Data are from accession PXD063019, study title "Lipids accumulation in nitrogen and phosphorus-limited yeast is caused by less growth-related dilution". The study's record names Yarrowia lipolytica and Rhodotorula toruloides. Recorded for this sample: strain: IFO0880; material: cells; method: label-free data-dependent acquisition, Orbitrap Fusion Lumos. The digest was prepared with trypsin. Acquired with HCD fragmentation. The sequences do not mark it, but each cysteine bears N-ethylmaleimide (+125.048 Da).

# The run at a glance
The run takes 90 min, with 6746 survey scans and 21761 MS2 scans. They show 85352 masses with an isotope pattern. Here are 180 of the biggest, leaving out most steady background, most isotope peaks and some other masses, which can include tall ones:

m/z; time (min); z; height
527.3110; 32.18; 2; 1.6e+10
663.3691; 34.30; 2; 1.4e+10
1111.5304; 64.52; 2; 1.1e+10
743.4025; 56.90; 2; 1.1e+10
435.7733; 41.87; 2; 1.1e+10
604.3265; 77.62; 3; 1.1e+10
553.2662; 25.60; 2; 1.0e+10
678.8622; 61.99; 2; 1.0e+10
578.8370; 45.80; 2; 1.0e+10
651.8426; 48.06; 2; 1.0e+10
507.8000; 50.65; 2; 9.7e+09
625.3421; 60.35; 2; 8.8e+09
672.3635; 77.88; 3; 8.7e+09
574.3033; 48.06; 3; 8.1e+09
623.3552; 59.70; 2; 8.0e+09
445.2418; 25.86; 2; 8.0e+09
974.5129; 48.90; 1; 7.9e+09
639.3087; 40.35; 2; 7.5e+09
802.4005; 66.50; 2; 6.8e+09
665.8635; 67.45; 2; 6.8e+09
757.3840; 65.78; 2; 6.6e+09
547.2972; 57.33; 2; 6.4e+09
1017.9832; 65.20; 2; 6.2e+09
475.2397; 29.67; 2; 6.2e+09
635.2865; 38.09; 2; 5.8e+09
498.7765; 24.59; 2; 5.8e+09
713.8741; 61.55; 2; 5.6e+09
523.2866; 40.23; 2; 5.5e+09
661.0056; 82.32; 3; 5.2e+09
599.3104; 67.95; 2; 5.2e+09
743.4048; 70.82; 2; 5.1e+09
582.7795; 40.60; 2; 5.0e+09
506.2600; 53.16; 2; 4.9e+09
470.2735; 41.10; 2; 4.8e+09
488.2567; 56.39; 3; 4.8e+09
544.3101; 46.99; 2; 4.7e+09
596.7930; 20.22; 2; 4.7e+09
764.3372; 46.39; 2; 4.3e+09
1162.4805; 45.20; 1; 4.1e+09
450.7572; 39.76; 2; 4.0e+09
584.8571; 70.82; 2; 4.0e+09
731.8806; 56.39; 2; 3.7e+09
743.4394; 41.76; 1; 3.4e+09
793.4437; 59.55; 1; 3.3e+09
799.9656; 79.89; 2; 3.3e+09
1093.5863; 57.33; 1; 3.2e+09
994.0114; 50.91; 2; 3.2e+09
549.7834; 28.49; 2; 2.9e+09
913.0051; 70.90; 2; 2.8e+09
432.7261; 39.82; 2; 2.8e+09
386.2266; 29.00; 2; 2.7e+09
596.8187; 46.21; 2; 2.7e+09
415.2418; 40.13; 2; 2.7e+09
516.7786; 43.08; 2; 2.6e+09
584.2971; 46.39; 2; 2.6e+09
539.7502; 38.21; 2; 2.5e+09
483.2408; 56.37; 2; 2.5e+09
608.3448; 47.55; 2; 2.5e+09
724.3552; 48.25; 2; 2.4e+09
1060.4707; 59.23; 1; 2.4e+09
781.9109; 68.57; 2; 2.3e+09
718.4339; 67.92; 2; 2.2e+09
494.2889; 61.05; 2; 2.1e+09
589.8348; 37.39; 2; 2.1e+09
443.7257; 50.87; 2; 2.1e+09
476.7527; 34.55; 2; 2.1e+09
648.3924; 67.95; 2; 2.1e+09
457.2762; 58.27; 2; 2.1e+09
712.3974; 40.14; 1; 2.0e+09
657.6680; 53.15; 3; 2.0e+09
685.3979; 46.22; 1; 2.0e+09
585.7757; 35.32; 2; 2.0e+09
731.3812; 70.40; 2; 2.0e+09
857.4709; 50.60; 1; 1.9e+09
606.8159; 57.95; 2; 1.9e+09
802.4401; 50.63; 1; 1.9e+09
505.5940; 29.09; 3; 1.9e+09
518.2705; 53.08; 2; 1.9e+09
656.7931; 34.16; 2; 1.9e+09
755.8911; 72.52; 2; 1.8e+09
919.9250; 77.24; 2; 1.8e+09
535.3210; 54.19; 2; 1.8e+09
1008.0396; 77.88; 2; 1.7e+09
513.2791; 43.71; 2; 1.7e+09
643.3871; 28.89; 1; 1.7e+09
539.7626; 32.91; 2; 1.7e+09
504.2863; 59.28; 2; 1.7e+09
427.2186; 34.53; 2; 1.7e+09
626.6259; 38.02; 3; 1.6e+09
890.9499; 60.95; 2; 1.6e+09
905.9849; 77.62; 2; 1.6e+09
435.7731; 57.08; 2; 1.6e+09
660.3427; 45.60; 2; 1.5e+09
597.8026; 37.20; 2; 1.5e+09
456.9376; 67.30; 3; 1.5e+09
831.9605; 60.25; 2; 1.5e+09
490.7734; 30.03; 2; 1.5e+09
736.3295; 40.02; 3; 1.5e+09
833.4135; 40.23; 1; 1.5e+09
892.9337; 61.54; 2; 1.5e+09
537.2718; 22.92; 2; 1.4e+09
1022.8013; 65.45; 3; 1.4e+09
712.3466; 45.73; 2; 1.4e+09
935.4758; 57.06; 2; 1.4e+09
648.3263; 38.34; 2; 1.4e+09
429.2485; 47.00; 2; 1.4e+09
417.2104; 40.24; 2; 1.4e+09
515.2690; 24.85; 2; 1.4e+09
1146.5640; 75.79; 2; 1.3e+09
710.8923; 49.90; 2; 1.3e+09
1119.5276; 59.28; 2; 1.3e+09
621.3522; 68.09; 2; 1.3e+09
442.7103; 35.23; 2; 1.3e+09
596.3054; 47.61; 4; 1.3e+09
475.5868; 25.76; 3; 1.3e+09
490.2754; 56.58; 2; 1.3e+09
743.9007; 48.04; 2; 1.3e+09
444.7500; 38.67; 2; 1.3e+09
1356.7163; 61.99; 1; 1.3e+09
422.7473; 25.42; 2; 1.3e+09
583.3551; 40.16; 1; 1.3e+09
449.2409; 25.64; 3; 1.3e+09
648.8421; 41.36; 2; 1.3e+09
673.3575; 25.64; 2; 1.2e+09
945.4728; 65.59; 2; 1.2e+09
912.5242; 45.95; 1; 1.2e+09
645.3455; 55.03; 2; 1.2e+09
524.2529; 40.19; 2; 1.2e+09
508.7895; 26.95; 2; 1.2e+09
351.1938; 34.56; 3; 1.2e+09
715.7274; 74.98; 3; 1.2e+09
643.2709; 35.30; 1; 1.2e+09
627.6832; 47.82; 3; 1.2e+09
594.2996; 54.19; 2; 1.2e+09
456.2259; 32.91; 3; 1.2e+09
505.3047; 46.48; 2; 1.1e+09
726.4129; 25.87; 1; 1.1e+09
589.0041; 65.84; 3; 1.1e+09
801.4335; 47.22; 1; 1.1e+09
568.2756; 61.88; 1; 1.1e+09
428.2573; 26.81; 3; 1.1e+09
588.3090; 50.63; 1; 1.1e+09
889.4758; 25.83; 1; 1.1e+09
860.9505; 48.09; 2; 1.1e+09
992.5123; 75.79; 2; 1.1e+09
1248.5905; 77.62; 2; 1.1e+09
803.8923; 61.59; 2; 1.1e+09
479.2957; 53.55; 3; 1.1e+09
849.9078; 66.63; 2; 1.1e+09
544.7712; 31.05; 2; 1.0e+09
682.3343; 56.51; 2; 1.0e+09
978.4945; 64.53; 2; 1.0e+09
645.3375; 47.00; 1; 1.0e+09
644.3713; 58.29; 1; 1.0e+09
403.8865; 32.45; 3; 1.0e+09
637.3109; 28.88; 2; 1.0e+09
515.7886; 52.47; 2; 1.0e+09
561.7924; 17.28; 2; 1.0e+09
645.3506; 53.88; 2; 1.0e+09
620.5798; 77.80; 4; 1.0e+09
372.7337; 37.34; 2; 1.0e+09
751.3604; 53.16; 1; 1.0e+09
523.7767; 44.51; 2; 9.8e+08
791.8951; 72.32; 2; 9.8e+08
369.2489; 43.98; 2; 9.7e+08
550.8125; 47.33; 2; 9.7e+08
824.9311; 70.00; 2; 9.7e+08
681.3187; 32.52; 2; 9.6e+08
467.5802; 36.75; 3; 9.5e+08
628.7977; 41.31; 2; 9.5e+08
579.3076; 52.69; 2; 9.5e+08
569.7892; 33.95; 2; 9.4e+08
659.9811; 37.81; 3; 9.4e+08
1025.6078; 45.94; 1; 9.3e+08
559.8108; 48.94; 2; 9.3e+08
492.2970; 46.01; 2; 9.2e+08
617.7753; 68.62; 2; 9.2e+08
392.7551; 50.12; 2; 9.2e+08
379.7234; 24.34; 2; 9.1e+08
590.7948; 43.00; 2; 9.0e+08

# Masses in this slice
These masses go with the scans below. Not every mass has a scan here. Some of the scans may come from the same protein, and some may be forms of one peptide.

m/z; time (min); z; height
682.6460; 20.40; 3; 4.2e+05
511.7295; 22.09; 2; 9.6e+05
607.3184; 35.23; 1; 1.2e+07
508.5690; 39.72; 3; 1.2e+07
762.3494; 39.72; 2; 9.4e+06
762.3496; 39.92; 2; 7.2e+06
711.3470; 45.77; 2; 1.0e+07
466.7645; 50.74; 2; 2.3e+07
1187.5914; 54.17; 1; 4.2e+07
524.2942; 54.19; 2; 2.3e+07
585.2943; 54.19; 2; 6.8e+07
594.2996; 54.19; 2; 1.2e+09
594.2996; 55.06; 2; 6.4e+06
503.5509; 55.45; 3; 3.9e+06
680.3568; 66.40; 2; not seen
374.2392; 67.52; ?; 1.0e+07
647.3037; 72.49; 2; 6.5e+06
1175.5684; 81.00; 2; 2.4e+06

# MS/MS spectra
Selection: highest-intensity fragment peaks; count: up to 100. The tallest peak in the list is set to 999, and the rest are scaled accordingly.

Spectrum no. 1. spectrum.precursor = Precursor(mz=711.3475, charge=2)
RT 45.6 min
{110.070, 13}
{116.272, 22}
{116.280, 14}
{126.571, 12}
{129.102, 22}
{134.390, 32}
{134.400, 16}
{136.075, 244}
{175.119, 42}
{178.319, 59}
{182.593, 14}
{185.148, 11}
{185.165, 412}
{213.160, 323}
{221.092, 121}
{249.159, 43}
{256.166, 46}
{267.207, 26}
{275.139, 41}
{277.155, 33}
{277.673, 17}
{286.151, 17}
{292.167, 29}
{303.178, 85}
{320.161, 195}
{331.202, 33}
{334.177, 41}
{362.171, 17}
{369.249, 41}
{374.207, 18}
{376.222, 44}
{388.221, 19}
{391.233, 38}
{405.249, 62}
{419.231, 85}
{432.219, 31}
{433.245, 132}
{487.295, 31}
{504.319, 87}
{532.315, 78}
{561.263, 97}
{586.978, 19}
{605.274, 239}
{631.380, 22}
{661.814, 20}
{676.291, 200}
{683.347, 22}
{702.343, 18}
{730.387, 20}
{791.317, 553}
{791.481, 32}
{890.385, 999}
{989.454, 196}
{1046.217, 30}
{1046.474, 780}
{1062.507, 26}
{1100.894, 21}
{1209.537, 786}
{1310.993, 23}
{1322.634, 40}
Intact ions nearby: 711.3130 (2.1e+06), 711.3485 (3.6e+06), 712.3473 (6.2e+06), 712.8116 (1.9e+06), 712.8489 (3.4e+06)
Ion assignments: 175.12 = y1 +R; 303.18 = y2 +Q; 432.22 = y3 +E; 561.26 = y4 +E; 676.29 = y5 +D; 791.32 = y6 +D; 890.39 = y7 +V; 989.45 = y8 +V; 1046.47 = y9 +G; 1209.54 = y10 +Y; 605.27 = y10^2; 1322.63 = y11 +L; 661.81 = y11^2; 213.16 = b2 +VL; 376.22 = b3 +Y; 433.25 = b4 +G; 532.32 = b5 +V; 631.38 = b6 +V; 286.15 = y2-17; 185.17 = a2; 405.25 = a4; 504.32 = a5; 702.34 = prec-18^2; 221.09 = internal-YG; 249.16 = internal-LY-28; 256.17 = internal-GVV; 277.16 = internal-LY; 320.16 = internal-YGV; 334.18 = internal-LYG; 419.23 = internal-YGVV; 136.08 = imm. Y
Hits:
1. VLYGVVDDEEQR (prob. 0.99)
Protein: Sister chromatid cohesion protein (FGENESH: predicted gene_14.261, A0A0K3CQW4)

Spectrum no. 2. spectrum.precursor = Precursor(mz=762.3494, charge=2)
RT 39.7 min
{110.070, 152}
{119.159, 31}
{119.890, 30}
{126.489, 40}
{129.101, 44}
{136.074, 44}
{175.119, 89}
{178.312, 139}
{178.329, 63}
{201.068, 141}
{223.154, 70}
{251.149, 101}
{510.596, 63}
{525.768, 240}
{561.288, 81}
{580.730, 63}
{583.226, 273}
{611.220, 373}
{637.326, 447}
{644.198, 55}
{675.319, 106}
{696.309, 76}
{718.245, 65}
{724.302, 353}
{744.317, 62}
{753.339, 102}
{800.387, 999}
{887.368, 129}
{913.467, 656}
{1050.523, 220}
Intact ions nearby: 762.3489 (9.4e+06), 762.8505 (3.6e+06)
Ion assignments: 175.12 = y1 +R; 637.33 = y5; 800.39 = y6 +Y; 913.47 = y7 +I; 1050.52 = y8 +H; 525.77 = y8^2; 561.29 = y9^2 +A; 675.32 = y10^2 +C; 611.22 = b5; 724.30 = b6 +I; 887.37 = b7 +Y; 583.23 = a5; 696.31 = a6; 753.34 = prec-18^2; 223.15 = internal-HI-28; 251.15 = internal-HI; 110.07 = imm. H; 136.07 = imm. Y
Hits:
1. SSCAHIYPTTYR (prob. 0.99)
Protein: Uncharacterized protein (Rt10032_c11g4398, A0A511KJ25)

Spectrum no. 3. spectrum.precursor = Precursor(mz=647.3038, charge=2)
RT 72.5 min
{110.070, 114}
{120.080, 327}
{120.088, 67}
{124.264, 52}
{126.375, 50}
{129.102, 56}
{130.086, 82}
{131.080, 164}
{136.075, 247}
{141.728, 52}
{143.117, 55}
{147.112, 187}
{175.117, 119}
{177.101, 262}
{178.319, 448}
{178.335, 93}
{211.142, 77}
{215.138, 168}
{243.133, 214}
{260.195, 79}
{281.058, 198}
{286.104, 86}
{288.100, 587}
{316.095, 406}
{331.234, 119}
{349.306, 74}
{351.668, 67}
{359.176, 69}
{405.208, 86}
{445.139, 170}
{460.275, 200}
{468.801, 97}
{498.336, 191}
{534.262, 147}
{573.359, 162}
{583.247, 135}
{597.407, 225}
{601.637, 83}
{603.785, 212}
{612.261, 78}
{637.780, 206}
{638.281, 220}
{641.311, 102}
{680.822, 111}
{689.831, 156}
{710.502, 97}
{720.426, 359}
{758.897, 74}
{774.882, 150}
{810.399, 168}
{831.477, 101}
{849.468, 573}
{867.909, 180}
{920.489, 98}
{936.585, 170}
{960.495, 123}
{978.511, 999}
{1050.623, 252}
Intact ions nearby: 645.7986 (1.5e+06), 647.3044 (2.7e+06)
Ion assignments: 147.11 = y1 +K; 260.20 = y2 +L; 331.23 = y3 +A; 460.28 = y4 +E; 573.36 = y5 +I; 720.43 = y6 +F; 849.47 = y7 +E; 978.51 = y8 +E; 603.79 = y9^2 +C; 316.10 = b2 +SC; 445.14 = b3 +E; 129.10 = y1-18; 130.09 = y1-17; 960.50 = y8-18; 288.10 = a2; 215.14 = internal-IE-28; 243.13 = internal-IE; 120.08 = imm. F
Hits:
1. SCEEFIEALK (prob. 0.99)
Protein: asparagine--tRNA ligase (FGENESH: predicted gene_2.193, A0A0K3C8H1)

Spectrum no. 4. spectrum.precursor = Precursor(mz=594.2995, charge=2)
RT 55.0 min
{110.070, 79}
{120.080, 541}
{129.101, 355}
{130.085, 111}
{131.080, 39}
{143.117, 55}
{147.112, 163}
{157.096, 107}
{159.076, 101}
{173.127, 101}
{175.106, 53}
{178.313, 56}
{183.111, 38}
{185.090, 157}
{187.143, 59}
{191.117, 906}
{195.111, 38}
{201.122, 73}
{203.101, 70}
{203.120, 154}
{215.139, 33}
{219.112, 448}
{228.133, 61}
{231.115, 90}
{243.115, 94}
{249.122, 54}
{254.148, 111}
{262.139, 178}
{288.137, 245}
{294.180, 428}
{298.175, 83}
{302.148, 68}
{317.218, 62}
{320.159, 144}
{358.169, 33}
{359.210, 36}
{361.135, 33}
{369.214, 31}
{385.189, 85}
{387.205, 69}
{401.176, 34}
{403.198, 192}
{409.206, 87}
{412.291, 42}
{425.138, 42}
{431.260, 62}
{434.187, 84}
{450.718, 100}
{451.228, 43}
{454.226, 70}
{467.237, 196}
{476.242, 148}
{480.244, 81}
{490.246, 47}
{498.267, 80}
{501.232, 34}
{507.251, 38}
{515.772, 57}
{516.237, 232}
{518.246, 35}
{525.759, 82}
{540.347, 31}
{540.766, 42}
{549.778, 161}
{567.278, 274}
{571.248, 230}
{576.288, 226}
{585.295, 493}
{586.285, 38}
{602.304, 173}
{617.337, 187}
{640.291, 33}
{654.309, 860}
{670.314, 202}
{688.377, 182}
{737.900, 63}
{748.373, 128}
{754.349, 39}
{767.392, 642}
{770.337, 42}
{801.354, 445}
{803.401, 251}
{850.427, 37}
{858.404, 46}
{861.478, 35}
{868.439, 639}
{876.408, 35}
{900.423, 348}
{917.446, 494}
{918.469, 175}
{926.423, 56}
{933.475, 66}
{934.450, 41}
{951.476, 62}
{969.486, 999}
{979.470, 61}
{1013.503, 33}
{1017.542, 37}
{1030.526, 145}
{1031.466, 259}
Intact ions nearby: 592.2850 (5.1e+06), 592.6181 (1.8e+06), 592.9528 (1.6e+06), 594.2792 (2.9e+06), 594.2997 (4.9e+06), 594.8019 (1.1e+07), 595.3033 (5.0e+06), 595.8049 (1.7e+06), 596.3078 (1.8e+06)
Ion assignments: 147.11 = y1 +K; 294.18 = y2 +F; 409.21 = y3 +D; 480.24 = y4 +A; 567.28 = y5 +S; 654.31 = y6 +S; 767.39 = y7 +L; 868.44 = y8 +T; 969.49 = y9 +T; 219.11 = b2 +AF; 320.16 = b3 +T; 129.10 = y1-18; 130.09 = y1-17; 850.43 = y8-18; 951.48 = y9-18; 476.24 = y9-18^2; 549.78 = y10-18^2; 302.15 = b3-18; 403.20 = b4-18; 876.41 = b9-18; 191.12 = a2; 585.30 = prec-18^2; 131.08 = internal-SA-28; 159.08 = internal-SA; 173.13 = internal-LS-28; 175.11 = internal-TT-28; 183.11 = internal-LS-18; 185.09 = internal-TT-18; 187.14 = internal-TL-28; 201.12 = internal-LS; 203.10 = internal-TT; 215.14 = internal-TL; 249.12 = internal-FT; 361.14 = internal-SSAD; 120.08 = imm. F
Hits:
1. AFTTLSSADFK (prob. 0.99)
Protein: asparagine--tRNA ligase (FGENESH: predicted gene_2.193, A0A0K3C8H1)

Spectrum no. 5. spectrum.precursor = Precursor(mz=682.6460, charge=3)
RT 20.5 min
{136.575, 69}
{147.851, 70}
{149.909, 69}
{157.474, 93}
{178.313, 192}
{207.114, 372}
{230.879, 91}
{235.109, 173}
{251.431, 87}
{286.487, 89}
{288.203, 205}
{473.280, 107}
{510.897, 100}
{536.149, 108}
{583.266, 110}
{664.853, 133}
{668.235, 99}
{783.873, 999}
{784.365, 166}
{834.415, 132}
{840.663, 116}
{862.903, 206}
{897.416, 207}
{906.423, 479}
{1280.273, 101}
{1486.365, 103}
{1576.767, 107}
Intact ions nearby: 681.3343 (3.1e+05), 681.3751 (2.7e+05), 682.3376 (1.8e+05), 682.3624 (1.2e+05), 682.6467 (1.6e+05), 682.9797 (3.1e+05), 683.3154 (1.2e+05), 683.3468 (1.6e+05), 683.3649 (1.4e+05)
Ion assignments: 862.90 = y20^2; 906.42 = y21^2 +S; 235.11 = b2 +SF; 897.42 = y21-18^2; 207.11 = a2
Hits:
1. SFSAGSAGGSSSAGPSTPSHPGR (prob. 0.60)
Protein: Sister chromatid cohesion protein (FGENESH: predicted gene_14.261, A0A0K3CQW4), if the peptide is right

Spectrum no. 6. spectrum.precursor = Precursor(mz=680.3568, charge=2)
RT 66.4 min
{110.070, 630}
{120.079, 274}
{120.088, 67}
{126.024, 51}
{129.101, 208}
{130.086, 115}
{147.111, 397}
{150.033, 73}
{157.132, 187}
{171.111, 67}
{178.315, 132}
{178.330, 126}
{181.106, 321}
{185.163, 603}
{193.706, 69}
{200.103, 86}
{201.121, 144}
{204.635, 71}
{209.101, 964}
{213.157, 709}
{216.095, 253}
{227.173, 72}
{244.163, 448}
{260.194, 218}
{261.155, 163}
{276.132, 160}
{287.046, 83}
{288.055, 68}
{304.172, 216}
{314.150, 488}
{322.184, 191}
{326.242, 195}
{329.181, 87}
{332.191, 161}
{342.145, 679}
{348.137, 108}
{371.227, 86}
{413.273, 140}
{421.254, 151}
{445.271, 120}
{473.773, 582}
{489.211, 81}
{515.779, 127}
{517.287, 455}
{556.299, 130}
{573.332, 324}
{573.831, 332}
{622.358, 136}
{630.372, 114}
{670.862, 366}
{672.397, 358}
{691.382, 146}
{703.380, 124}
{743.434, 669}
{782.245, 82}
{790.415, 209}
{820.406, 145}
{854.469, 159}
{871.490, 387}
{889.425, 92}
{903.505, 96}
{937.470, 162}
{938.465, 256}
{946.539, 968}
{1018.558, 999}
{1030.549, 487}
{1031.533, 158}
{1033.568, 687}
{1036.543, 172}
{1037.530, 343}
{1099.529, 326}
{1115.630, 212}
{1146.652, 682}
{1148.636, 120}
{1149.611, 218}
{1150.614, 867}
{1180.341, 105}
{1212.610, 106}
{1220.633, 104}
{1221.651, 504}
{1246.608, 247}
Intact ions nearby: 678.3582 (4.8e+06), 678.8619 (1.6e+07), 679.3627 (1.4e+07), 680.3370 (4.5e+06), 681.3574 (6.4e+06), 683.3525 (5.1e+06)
Ion assignments: 147.11 = y1 +K; 261.16 = y2 +N; 332.19 = y3 +A; 445.27 = y4 +L; 573.33 = y5 +Q; 672.40 = y6 +V; 743.43 = y7 +A; 871.49 = y8 +Q; 1018.56 = y9 +F; 1246.61 = y10 +C; 342.15 = b2 +LC; 489.21 = b3 +F; 129.10 = y1-18; 130.09 = y1-17; 556.30 = y5-17; 854.47 = y8-17; 314.15 = a2; 120.08 = imm. F
Hits:
1. LCFQAVQLANK (prob. 0.99)
Protein: TPR domain containing protein (AAT19DRAFT_12281, A0A2T0AFT7)
Probable second peptide in the scan: SGAIPIEPFSVNK (2+, m/z 679.87): 216.10 = b3; 329.18 = b4; 1030.55 = y9; 1212.61 = b12

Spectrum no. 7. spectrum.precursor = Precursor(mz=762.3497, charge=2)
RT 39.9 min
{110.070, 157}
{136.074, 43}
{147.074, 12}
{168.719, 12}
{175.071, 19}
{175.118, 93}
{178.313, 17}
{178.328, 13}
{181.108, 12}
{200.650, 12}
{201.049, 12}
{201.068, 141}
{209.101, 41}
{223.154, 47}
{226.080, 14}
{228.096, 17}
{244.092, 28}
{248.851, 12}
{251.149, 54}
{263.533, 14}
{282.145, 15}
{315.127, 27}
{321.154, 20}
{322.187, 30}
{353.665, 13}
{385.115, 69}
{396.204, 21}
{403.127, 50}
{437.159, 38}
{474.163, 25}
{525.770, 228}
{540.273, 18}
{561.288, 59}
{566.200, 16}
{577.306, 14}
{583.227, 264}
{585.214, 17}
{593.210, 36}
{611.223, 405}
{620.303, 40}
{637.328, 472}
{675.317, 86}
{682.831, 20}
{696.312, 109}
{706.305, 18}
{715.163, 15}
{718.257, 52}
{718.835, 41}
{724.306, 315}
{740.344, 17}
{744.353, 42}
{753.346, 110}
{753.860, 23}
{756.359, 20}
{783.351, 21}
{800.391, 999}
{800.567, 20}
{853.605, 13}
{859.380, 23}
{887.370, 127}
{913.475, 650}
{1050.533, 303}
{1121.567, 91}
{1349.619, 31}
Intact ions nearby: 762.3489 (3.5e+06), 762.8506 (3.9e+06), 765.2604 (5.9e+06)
Same precursor as scan 2 and at about the same time. Shared peaks include that scan's y1, y5, y6, y7, y8, y8^2, y9^2 and y10^2.
Ion assignments: 175.12 = y1 +R; 540.27 = y4 +TTY; 637.33 = y5 +P; 800.39 = y6 +Y; 913.48 = y7 +I; 1050.53 = y8 +H; 525.77 = y8^2; 1121.57 = y9 +A; 561.29 = y9^2; 1349.62 = y10 +C; 675.32 = y10^2; 718.84 = y11^2 +S; 175.07 = b2 +SS; 403.13 = b3 +C; 474.16 = b4 +A; 611.22 = b5 +H; 724.31 = b6 +I; 887.37 = b7 +Y; 321.15 = y2-17; 620.30 = y5-17; 385.12 = b3-18; 593.21 = b5-18; 147.07 = a2; 583.23 = a5; 696.31 = a6; 753.35 = prec-18^2; 181.11 = internal-AH-28; 209.10 = internal-AH; 223.15 = internal-HI-28; 251.15 = internal-HI; 322.19 = internal-AHI; 437.16 = internal-CAH; 110.07 = imm. H; 136.07 = imm. Y
Hits:
1. SSCAHIYPTTYR (prob. 0.99)
Protein: Uncharacterized protein (Rt10032_c11g4398, A0A511KJ25)

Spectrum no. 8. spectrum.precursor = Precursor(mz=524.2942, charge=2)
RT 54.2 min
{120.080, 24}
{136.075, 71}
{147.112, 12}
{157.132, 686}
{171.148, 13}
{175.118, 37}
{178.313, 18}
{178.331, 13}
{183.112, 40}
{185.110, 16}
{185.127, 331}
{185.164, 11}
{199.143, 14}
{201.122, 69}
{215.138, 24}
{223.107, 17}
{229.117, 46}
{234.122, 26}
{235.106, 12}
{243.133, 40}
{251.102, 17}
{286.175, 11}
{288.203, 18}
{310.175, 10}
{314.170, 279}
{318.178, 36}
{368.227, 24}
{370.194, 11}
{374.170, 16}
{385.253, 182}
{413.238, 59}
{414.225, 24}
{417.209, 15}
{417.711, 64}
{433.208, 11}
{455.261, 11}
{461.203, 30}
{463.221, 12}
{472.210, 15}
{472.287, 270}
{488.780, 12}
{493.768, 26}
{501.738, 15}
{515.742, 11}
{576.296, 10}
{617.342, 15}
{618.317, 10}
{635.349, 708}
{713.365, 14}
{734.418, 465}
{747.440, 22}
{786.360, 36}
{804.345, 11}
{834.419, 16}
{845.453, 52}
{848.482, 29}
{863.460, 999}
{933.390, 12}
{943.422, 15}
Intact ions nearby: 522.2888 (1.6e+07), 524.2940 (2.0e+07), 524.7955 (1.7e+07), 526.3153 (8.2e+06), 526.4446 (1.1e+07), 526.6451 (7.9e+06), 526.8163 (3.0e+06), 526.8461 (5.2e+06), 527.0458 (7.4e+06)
Ion assignments: 175.12 = y1 +R; 288.20 = y2 +L; 385.25 = y3 +P; 472.29 = y4 +S; 635.35 = y5 +Y; 318.18 = y5^2; 734.42 = y6 +V; 863.46 = y7 +E; 488.78 = y8^2 +I; 185.13 = b2 +AI; 314.17 = b3 +E; 413.24 = b4 +V; 576.30 = b5 +Y; 368.23 = y3-17; 455.26 = y4-17; 617.34 = y5-18; 618.32 = y5-17; 845.45 = y7-18; 157.13 = a2; 286.18 = a3; 201.12 = internal-EV-28; 215.14 = internal-IE-28; 223.11 = internal-YS-28; 229.12 = internal-EV; 243.13 = internal-IE; 251.10 = internal-YS; 136.08 = imm. Y
Hits:
1. AIEVYSPLR (prob. 0.99)
Protein: asparagine--tRNA ligase (FGENESH: predicted gene_2.193, A0A0K3C8H1)

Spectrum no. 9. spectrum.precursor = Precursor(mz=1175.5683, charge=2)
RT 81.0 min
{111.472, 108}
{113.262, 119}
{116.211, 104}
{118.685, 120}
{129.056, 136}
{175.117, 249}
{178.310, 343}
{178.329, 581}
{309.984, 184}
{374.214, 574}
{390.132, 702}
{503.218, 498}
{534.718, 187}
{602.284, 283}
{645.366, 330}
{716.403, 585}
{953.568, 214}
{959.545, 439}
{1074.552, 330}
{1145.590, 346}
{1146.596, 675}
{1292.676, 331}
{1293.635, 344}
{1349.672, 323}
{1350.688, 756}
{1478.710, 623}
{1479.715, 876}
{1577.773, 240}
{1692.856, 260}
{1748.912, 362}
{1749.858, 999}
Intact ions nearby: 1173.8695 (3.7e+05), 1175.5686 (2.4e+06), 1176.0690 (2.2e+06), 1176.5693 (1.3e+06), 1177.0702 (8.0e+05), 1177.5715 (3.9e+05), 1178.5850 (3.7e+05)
Ion assignments: 175.12 = y1 +R; 374.21 = y3 +AQ; 645.37 = y6 +SAI; 716.40 = y7 +A; 1074.55 = y11; 1145.59 = y12 +A; 1292.68 = y13 +F; 1349.67 = y14 +G; 1478.71 = y15 +E; 1577.77 = y16 +V; 390.13 = b3 +MEE; 503.22 = b4 +L; 602.28 = b5 +V; 1479.72 = y15 M+1
Hits:
1. MEELVGNVEGFADSGVASAIAQR (prob. 0.99)
Protein: Sister chromatid cohesion protein (FGENESH: predicted gene_14.261, A0A0K3CQW4)

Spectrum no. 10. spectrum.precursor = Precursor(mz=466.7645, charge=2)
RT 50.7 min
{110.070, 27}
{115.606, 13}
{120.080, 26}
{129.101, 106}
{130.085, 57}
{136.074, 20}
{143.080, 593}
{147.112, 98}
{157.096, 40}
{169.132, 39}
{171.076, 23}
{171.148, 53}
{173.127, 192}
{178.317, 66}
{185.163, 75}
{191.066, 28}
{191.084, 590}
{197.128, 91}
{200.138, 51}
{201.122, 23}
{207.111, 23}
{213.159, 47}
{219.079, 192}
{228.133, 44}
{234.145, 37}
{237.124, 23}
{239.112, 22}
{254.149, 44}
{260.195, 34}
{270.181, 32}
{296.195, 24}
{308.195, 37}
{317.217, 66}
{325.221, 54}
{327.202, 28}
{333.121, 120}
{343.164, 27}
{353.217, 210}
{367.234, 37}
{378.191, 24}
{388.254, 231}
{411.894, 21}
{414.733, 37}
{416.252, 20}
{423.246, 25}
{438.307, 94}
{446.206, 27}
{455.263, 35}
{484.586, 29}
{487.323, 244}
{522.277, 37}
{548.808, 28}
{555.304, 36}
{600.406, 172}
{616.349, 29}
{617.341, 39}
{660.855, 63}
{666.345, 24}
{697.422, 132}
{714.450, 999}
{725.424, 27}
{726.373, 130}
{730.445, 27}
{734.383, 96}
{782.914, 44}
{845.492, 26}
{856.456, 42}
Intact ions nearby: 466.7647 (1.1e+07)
Ion assignments: 147.11 = y1 +K; 260.20 = y2 +I; 317.22 = y3 +G; 388.25 = y4 +A; 487.32 = y5 +V; 600.41 = y6 +L; 714.45 = y7 +N; 845.49 = y8 +M; 423.25 = y8^2; 219.08 = b2 +SM; 333.12 = b3 +N; 446.21 = b4 +L; 129.10 = y1-18; 130.09 = y1-17; 697.42 = y7-17; 414.73 = y8-17^2; 191.08 = a2; 185.16 = internal-LV-28; 200.14 = internal-NL-28; 213.16 = internal-LV; 228.13 = internal-NL; 327.20 = internal-NLV
Hits:
1. SMNLVAGIK (prob. 0.99)
Protein: Sister chromatid cohesion protein (FGENESH: predicted gene_14.261, A0A0K3CQW4)

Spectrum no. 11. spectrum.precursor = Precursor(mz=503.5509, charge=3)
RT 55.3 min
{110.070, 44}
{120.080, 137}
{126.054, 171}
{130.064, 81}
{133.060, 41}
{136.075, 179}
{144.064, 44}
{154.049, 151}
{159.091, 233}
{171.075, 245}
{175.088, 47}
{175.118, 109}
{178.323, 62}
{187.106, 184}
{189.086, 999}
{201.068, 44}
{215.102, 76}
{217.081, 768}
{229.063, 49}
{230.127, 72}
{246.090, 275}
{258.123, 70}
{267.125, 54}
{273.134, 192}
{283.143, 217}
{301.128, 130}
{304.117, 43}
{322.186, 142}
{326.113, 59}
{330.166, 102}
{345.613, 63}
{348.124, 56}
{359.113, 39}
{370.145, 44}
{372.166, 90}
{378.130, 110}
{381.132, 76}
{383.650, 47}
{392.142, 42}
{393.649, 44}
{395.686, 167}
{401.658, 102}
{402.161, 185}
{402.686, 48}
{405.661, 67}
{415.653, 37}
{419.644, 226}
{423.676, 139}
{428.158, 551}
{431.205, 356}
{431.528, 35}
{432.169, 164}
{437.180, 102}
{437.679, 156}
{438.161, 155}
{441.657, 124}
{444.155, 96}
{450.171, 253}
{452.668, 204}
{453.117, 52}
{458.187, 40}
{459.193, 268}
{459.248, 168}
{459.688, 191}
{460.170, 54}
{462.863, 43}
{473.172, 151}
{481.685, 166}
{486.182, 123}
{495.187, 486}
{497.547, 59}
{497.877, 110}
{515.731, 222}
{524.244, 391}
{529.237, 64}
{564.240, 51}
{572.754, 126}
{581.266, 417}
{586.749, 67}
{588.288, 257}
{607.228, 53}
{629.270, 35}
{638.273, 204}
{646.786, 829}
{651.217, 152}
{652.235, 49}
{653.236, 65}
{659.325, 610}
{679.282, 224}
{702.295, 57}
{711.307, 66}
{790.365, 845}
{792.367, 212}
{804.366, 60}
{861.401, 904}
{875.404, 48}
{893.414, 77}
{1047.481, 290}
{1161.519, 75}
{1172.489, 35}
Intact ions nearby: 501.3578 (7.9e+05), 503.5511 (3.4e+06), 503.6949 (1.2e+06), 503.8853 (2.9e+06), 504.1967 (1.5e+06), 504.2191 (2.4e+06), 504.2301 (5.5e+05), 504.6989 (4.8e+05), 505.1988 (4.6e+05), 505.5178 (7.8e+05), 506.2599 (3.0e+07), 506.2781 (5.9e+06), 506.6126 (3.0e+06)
Ion assignments: 175.12 = y1 +R; 322.19 = y2 +F; 459.25 = y3 +H; 230.13 = y3^2; 588.29 = y4 +E; 659.33 = y5 +A; 330.17 = y5^2; 790.37 = y6 +M; 395.69 = y6^2; 861.40 = y7 +A; 431.21 = y7^2; 1047.48 = y8 +W; 524.24 = y8^2; 1161.52 = y9 +N; 581.27 = y9^2; 646.79 = y10^2 +M; 431.53 = y10^3; 711.31 = y11^2 +E; 217.08 = b2 +SE; 348.12 = b3 +M; 515.73 = y8-17^2; 572.75 = y9-17^2; 638.27 = y10-17^2; 702.30 = y11-18^2; 444.16 = b4-18; 189.09 = a2; 497.55 = prec-18^3; 497.88 = prec-17^3; 246.09 = internal-MN; 258.12 = internal-WA; 273.13 = internal-NW-28; 301.13 = internal-NW; 372.17 = internal-NWA; 432.17 = internal-MNW; 110.07 = imm. H; 120.08 = imm. F; 159.09 = imm. W
Hits:
1. SEMNWAMAEHFR (prob. 0.99)
Protein: asparagine--tRNA ligase (FGENESH: predicted gene_2.193, A0A0K3C8H1)

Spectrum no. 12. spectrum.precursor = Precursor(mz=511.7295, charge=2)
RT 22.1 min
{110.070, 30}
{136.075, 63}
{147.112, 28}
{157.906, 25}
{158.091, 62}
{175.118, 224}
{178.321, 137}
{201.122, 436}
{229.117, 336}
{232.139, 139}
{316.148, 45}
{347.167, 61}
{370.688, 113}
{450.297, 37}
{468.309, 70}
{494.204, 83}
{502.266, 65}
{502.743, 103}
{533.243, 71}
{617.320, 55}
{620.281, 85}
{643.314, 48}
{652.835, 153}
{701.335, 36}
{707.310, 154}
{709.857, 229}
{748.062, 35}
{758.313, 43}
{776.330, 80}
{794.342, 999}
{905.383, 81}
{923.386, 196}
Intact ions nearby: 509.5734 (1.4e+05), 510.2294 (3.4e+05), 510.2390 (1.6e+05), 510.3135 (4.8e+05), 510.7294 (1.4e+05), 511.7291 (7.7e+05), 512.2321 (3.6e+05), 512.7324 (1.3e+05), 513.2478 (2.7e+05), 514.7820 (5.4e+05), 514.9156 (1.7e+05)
Ion assignments: 175.12 = y1 +R; 232.14 = y2 +G; 347.17 = y3 +D; 533.24 = y4 +W; 620.28 = y5 +S; 707.31 = y6 +S; 794.34 = y7 +S; 923.39 = y8 +E; 229.12 = b2 +VE; 316.15 = b3 +S; 158.09 = y1-17; 776.33 = y7-18; 905.38 = y8-18; 201.12 = a2
Hits:
1. VESSSWDGR (prob. 0.99)
Protein: asparagine--tRNA ligase (FGENESH: predicted gene_2.193, A0A0K3C8H1)

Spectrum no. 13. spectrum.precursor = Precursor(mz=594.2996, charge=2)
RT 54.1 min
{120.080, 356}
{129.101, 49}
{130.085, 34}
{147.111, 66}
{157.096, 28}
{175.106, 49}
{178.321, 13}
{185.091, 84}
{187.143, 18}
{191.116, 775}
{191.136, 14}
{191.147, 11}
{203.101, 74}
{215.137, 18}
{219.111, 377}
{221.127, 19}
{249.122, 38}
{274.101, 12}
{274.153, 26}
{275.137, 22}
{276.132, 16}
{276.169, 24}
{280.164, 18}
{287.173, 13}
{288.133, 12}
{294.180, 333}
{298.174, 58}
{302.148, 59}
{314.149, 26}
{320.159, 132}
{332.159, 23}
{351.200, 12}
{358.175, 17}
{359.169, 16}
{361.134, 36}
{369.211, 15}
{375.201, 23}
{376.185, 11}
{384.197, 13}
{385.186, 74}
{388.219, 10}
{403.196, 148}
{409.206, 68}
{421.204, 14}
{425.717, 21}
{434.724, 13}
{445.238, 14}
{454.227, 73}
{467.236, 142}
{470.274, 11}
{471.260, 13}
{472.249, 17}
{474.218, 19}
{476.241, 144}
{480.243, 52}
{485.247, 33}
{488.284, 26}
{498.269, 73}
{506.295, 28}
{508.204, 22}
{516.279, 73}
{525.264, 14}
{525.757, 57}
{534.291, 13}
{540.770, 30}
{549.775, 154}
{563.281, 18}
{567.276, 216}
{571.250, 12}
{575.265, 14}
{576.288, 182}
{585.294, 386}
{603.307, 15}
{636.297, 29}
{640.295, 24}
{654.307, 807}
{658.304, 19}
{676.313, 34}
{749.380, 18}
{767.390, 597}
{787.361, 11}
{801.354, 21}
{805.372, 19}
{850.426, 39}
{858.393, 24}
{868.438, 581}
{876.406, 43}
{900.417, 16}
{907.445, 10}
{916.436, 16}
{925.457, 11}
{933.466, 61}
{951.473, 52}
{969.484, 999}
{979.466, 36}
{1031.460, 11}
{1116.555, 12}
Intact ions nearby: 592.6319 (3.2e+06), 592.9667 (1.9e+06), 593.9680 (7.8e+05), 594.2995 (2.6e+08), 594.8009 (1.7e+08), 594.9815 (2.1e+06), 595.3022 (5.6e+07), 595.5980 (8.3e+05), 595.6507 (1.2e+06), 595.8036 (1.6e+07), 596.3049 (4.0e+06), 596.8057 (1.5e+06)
Same precursor as scan 4. Recurring here: scan 4's y2, y3, y4, y5, y6, y7, y8 and y9.
Ion assignments: 147.11 = y1 +K; 294.18 = y2 +F; 409.21 = y3 +D; 480.24 = y4 +A; 567.28 = y5 +S; 654.31 = y6 +S; 767.39 = y7 +L; 384.20 = y7^2; 868.44 = y8 +T; 434.72 = y8^2; 969.48 = y9 +T; 485.25 = y9^2; 1116.56 = y10 +F; 219.11 = b2 +AF; 320.16 = b3 +T; 421.20 = b4 +T; 534.29 = b5 +L; 129.10 = y1-18; 130.09 = y1-17; 276.17 = y2-18; 275.14 = y5-18^2; 636.30 = y6-18; 749.38 = y7-18; 850.43 = y8-18; 425.72 = y8-18^2; 951.47 = y9-18; 476.24 = y9-18^2; 549.78 = y10-18^2; 302.15 = b3-18; 403.20 = b4-18; 516.28 = b5-18; 603.31 = b6-18; 876.41 = b9-18; 191.12 = a2; 506.30 = a5; 585.29 = prec-18^2; 175.11 = internal-TT-28; 185.09 = internal-TT-18; 187.14 = internal-TL-28; 203.10 = internal-TT; 215.14 = internal-TL; 221.13 = internal-FT-28; 249.12 = internal-FT; 274.10 = internal-SAD; 361.13 = internal-SSAD; 120.08 = imm. F
Hits:
1. AFTTLSSADFK (prob. 0.99)
Protein: asparagine--tRNA ligase (FGENESH: predicted gene_2.193, A0A0K3C8H1)

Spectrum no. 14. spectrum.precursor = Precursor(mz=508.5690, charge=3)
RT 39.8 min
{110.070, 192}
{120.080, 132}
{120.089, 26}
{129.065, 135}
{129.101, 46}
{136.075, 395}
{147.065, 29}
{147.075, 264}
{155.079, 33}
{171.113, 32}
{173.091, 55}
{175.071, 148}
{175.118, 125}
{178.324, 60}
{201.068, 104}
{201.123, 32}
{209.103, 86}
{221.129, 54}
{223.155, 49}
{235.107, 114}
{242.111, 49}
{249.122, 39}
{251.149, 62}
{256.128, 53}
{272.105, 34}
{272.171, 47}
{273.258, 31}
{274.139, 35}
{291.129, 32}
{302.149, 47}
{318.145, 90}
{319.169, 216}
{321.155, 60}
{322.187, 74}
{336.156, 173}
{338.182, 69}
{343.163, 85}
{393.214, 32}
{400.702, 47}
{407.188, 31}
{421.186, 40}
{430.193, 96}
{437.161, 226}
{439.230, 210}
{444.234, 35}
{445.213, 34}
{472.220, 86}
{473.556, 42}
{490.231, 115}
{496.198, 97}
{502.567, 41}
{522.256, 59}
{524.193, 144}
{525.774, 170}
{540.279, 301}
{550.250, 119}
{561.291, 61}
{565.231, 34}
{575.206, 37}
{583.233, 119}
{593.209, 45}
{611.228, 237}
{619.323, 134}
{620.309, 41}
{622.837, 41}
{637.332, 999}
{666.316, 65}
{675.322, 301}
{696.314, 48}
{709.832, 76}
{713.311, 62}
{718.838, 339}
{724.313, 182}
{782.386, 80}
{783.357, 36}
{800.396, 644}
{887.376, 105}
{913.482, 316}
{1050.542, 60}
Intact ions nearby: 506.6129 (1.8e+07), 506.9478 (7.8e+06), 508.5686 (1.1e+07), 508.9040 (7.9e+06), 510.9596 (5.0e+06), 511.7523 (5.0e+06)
Same neutral mass as scan 7, at another charge and at about the same time. The peaks in common include that scan's y5, y6, y7, y8, y8^2, y9^2, y10^2 and y11^2.
Ion assignments: 175.12 = y1 +R; 338.18 = y2 +Y; 439.23 = y3 +T; 540.28 = y4 +T; 637.33 = y5 +P; 319.17 = y5^2; 800.40 = y6 +Y; 400.70 = y6^2; 913.48 = y7 +I; 1050.54 = y8 +H; 525.77 = y8^2; 561.29 = y9^2 +A; 675.32 = y10^2 +C; 718.84 = y11^2 +S; 175.07 = b2 +SS; 611.23 = b5 +CAH; 724.31 = b6 +I; 887.38 = b7 +Y; 321.16 = y2-17; 619.32 = y5-18; 620.31 = y5-17; 782.39 = y6-18; 666.32 = y10-18^2; 709.83 = y11-18^2; 593.21 = b5-18; 147.08 = a2; 583.23 = a5; 696.31 = a6; 502.57 = prec-18^3; 209.10 = internal-AH; 223.16 = internal-HI-28; 251.15 = internal-HI; 322.19 = internal-AHI; 437.16 = internal-CAH; 524.19 = internal-SCAH; 550.25 = internal-CAHI; 110.07 = imm. H; 136.08 = imm. Y
Hits:
1. SSCAHIYPTTYR (prob. 0.99)
Protein: Uncharacterized protein (Rt10032_c11g4398, A0A511KJ25)

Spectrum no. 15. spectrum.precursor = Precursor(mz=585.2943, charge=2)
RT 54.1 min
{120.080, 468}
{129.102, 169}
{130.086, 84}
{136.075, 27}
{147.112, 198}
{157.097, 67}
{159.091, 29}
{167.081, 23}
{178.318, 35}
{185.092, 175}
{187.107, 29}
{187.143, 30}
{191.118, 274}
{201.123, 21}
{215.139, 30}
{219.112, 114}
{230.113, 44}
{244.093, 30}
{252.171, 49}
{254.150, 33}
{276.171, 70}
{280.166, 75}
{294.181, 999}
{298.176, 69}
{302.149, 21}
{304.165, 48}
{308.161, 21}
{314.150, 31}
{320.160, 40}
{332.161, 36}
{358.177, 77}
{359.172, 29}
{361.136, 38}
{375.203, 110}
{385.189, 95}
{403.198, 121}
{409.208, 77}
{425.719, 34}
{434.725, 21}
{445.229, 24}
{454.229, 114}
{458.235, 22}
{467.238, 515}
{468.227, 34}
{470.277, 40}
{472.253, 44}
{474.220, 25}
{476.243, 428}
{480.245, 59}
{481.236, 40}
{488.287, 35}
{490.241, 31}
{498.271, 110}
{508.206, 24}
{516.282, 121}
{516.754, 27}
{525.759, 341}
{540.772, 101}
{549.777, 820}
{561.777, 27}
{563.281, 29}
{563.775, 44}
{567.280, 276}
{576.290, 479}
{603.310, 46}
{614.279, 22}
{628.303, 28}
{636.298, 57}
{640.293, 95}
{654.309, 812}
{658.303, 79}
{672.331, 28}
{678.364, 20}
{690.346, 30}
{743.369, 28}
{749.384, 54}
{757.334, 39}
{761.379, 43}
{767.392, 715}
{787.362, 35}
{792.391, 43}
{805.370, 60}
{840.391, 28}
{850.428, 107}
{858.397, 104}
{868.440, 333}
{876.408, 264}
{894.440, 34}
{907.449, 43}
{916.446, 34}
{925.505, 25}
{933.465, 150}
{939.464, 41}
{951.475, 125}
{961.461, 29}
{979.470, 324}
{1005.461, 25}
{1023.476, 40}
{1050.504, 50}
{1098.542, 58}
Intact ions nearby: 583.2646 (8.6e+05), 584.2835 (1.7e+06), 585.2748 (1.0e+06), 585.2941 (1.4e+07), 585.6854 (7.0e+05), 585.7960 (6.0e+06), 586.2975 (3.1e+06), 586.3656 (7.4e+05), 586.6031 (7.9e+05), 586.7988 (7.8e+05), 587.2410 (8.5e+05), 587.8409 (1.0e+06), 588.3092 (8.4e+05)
Ion assignments: 147.11 = y1 +K; 294.18 = y2 +F; 409.21 = y3 +D; 480.25 = y4 +A; 567.28 = y5 +S; 654.31 = y6 +S; 767.39 = y7 +L; 850.43 = y8 +T[Dehydrated]; 425.72 = y8^2; 951.48 = y9 +T; 476.24 = y9^2; 1098.54 = y10 +F; 549.78 = y10^2; 219.11 = b2 +AF; 320.16 = b3 +T; 403.20 = b4 +T[Dehydrated]; 516.28 = b5 +L; 603.31 = b6 +S; 690.35 = b7 +S; 761.38 = b8 +A; 876.41 = b9 +D; 1023.48 = b10 +F; 129.10 = y1-18; 130.09 = y1-17; 276.17 = y2-18; 636.30 = y6-18; 749.38 = y7-18; 933.47 = y9-18; 467.24 = y9-18^2; 540.77 = y10-18^2; 302.15 = b3-18; 385.19 = b4-18; 498.27 = b5-18; 672.33 = b7-18; 743.37 = b8-18; 858.40 = b9-18; 1005.46 = b10-18; 191.12 = a2; 375.20 = a4; 488.29 = a5; 576.29 = prec-18^2; 157.10 = internal-TT[Dehydrated]-28; 167.08 = internal-TT[Dehydrated]-18; 185.09 = internal-TT[Dehydrated]; 201.12 = internal-LS; 280.17 = internal-TT[Dehydrated]L-18; 298.18 = internal-TT[Dehydrated]L; 314.15 = internal-FTT[Dehydrated]-18; 332.16 = internal-FTT[Dehydrated]; 361.14 = internal-SSAD; 120.08 = imm. F
Hits:
1. AFTT[Dehydrated]LSSADFK (prob. 0.45)
2. AFT[Dehydrated]TLSSADFK (prob. 0.40)
The peaks do not settle the modification site.
Protein: asparagine--tRNA ligase (FGENESH: predicted gene_2.193, A0A0K3C8H1)

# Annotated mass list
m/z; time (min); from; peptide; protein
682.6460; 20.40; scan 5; SFSAGSAGGSSSAGPSTPSHPGR (uncertain); Sister chromatid cohesion protein (A0A0K3CQW4), if the peptide is right
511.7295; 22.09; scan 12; VESSSWDGR; asparagine--tRNA ligase (A0A0K3C8H1)
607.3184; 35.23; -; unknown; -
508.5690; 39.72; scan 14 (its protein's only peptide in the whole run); SSCAHIYPTTYR; Uncharacterized protein (A0A511KJ25) (rests on one peptide)
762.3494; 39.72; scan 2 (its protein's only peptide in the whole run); SSCAHIYPTTYR; Uncharacterized protein (A0A511KJ25) (rests on one peptide)
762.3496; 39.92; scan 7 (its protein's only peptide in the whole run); SSCAHIYPTTYR; Uncharacterized protein (A0A511KJ25) (rests on one peptide)
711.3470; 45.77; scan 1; VLYGVVDDEEQR; Sister chromatid cohesion protein (A0A0K3CQW4)
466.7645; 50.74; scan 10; SMNLVAGIK; Sister chromatid cohesion protein (A0A0K3CQW4)
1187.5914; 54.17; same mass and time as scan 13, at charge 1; AFTTLSSADFK; asparagine--tRNA ligase (A0A0K3C8H1)
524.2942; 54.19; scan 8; AIEVYSPLR; asparagine--tRNA ligase (A0A0K3C8H1)
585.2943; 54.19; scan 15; AFTT[Dehydrated]LSSADFK (site uncertain); asparagine--tRNA ligase (A0A0K3C8H1)
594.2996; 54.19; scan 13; AFTTLSSADFK; asparagine--tRNA ligase (A0A0K3C8H1)
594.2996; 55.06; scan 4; AFTTLSSADFK; asparagine--tRNA ligase (A0A0K3C8H1)
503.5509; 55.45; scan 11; SEMNWAMAEHFR; asparagine--tRNA ligase (A0A0K3C8H1)
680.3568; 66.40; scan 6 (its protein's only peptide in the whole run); LCFQAVQLANK; TPR domain containing protein (A0A2T0AFT7) (rests on one peptide)
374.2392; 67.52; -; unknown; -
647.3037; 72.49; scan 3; SCEEFIEALK; asparagine--tRNA ligase (A0A0K3C8H1)
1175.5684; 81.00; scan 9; MEELVGNVEGFADSGVASAIAQR; Sister chromatid cohesion protein (A0A0K3CQW4)

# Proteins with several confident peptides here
- Scans 1, 9 and 10: 3 peptides of Sister chromatid cohesion protein (FGENESH: predicted gene_14.261, A0A0K3CQW4). These scans cover residues 1287-1298, 1405-1413 and 1684-1706 of its 2042 residues. Scan 5 may belong here too.
- Scans 3, 4, 8, 11, 12, 13 and 15: 5 peptides of asparagine--tRNA ligase (FGENESH: predicted gene_2.193, A0A0K3C8H1). These scans cover residues 171-182, 601-609, 721-729, 894-904 and 988-997 of its 1058 residues.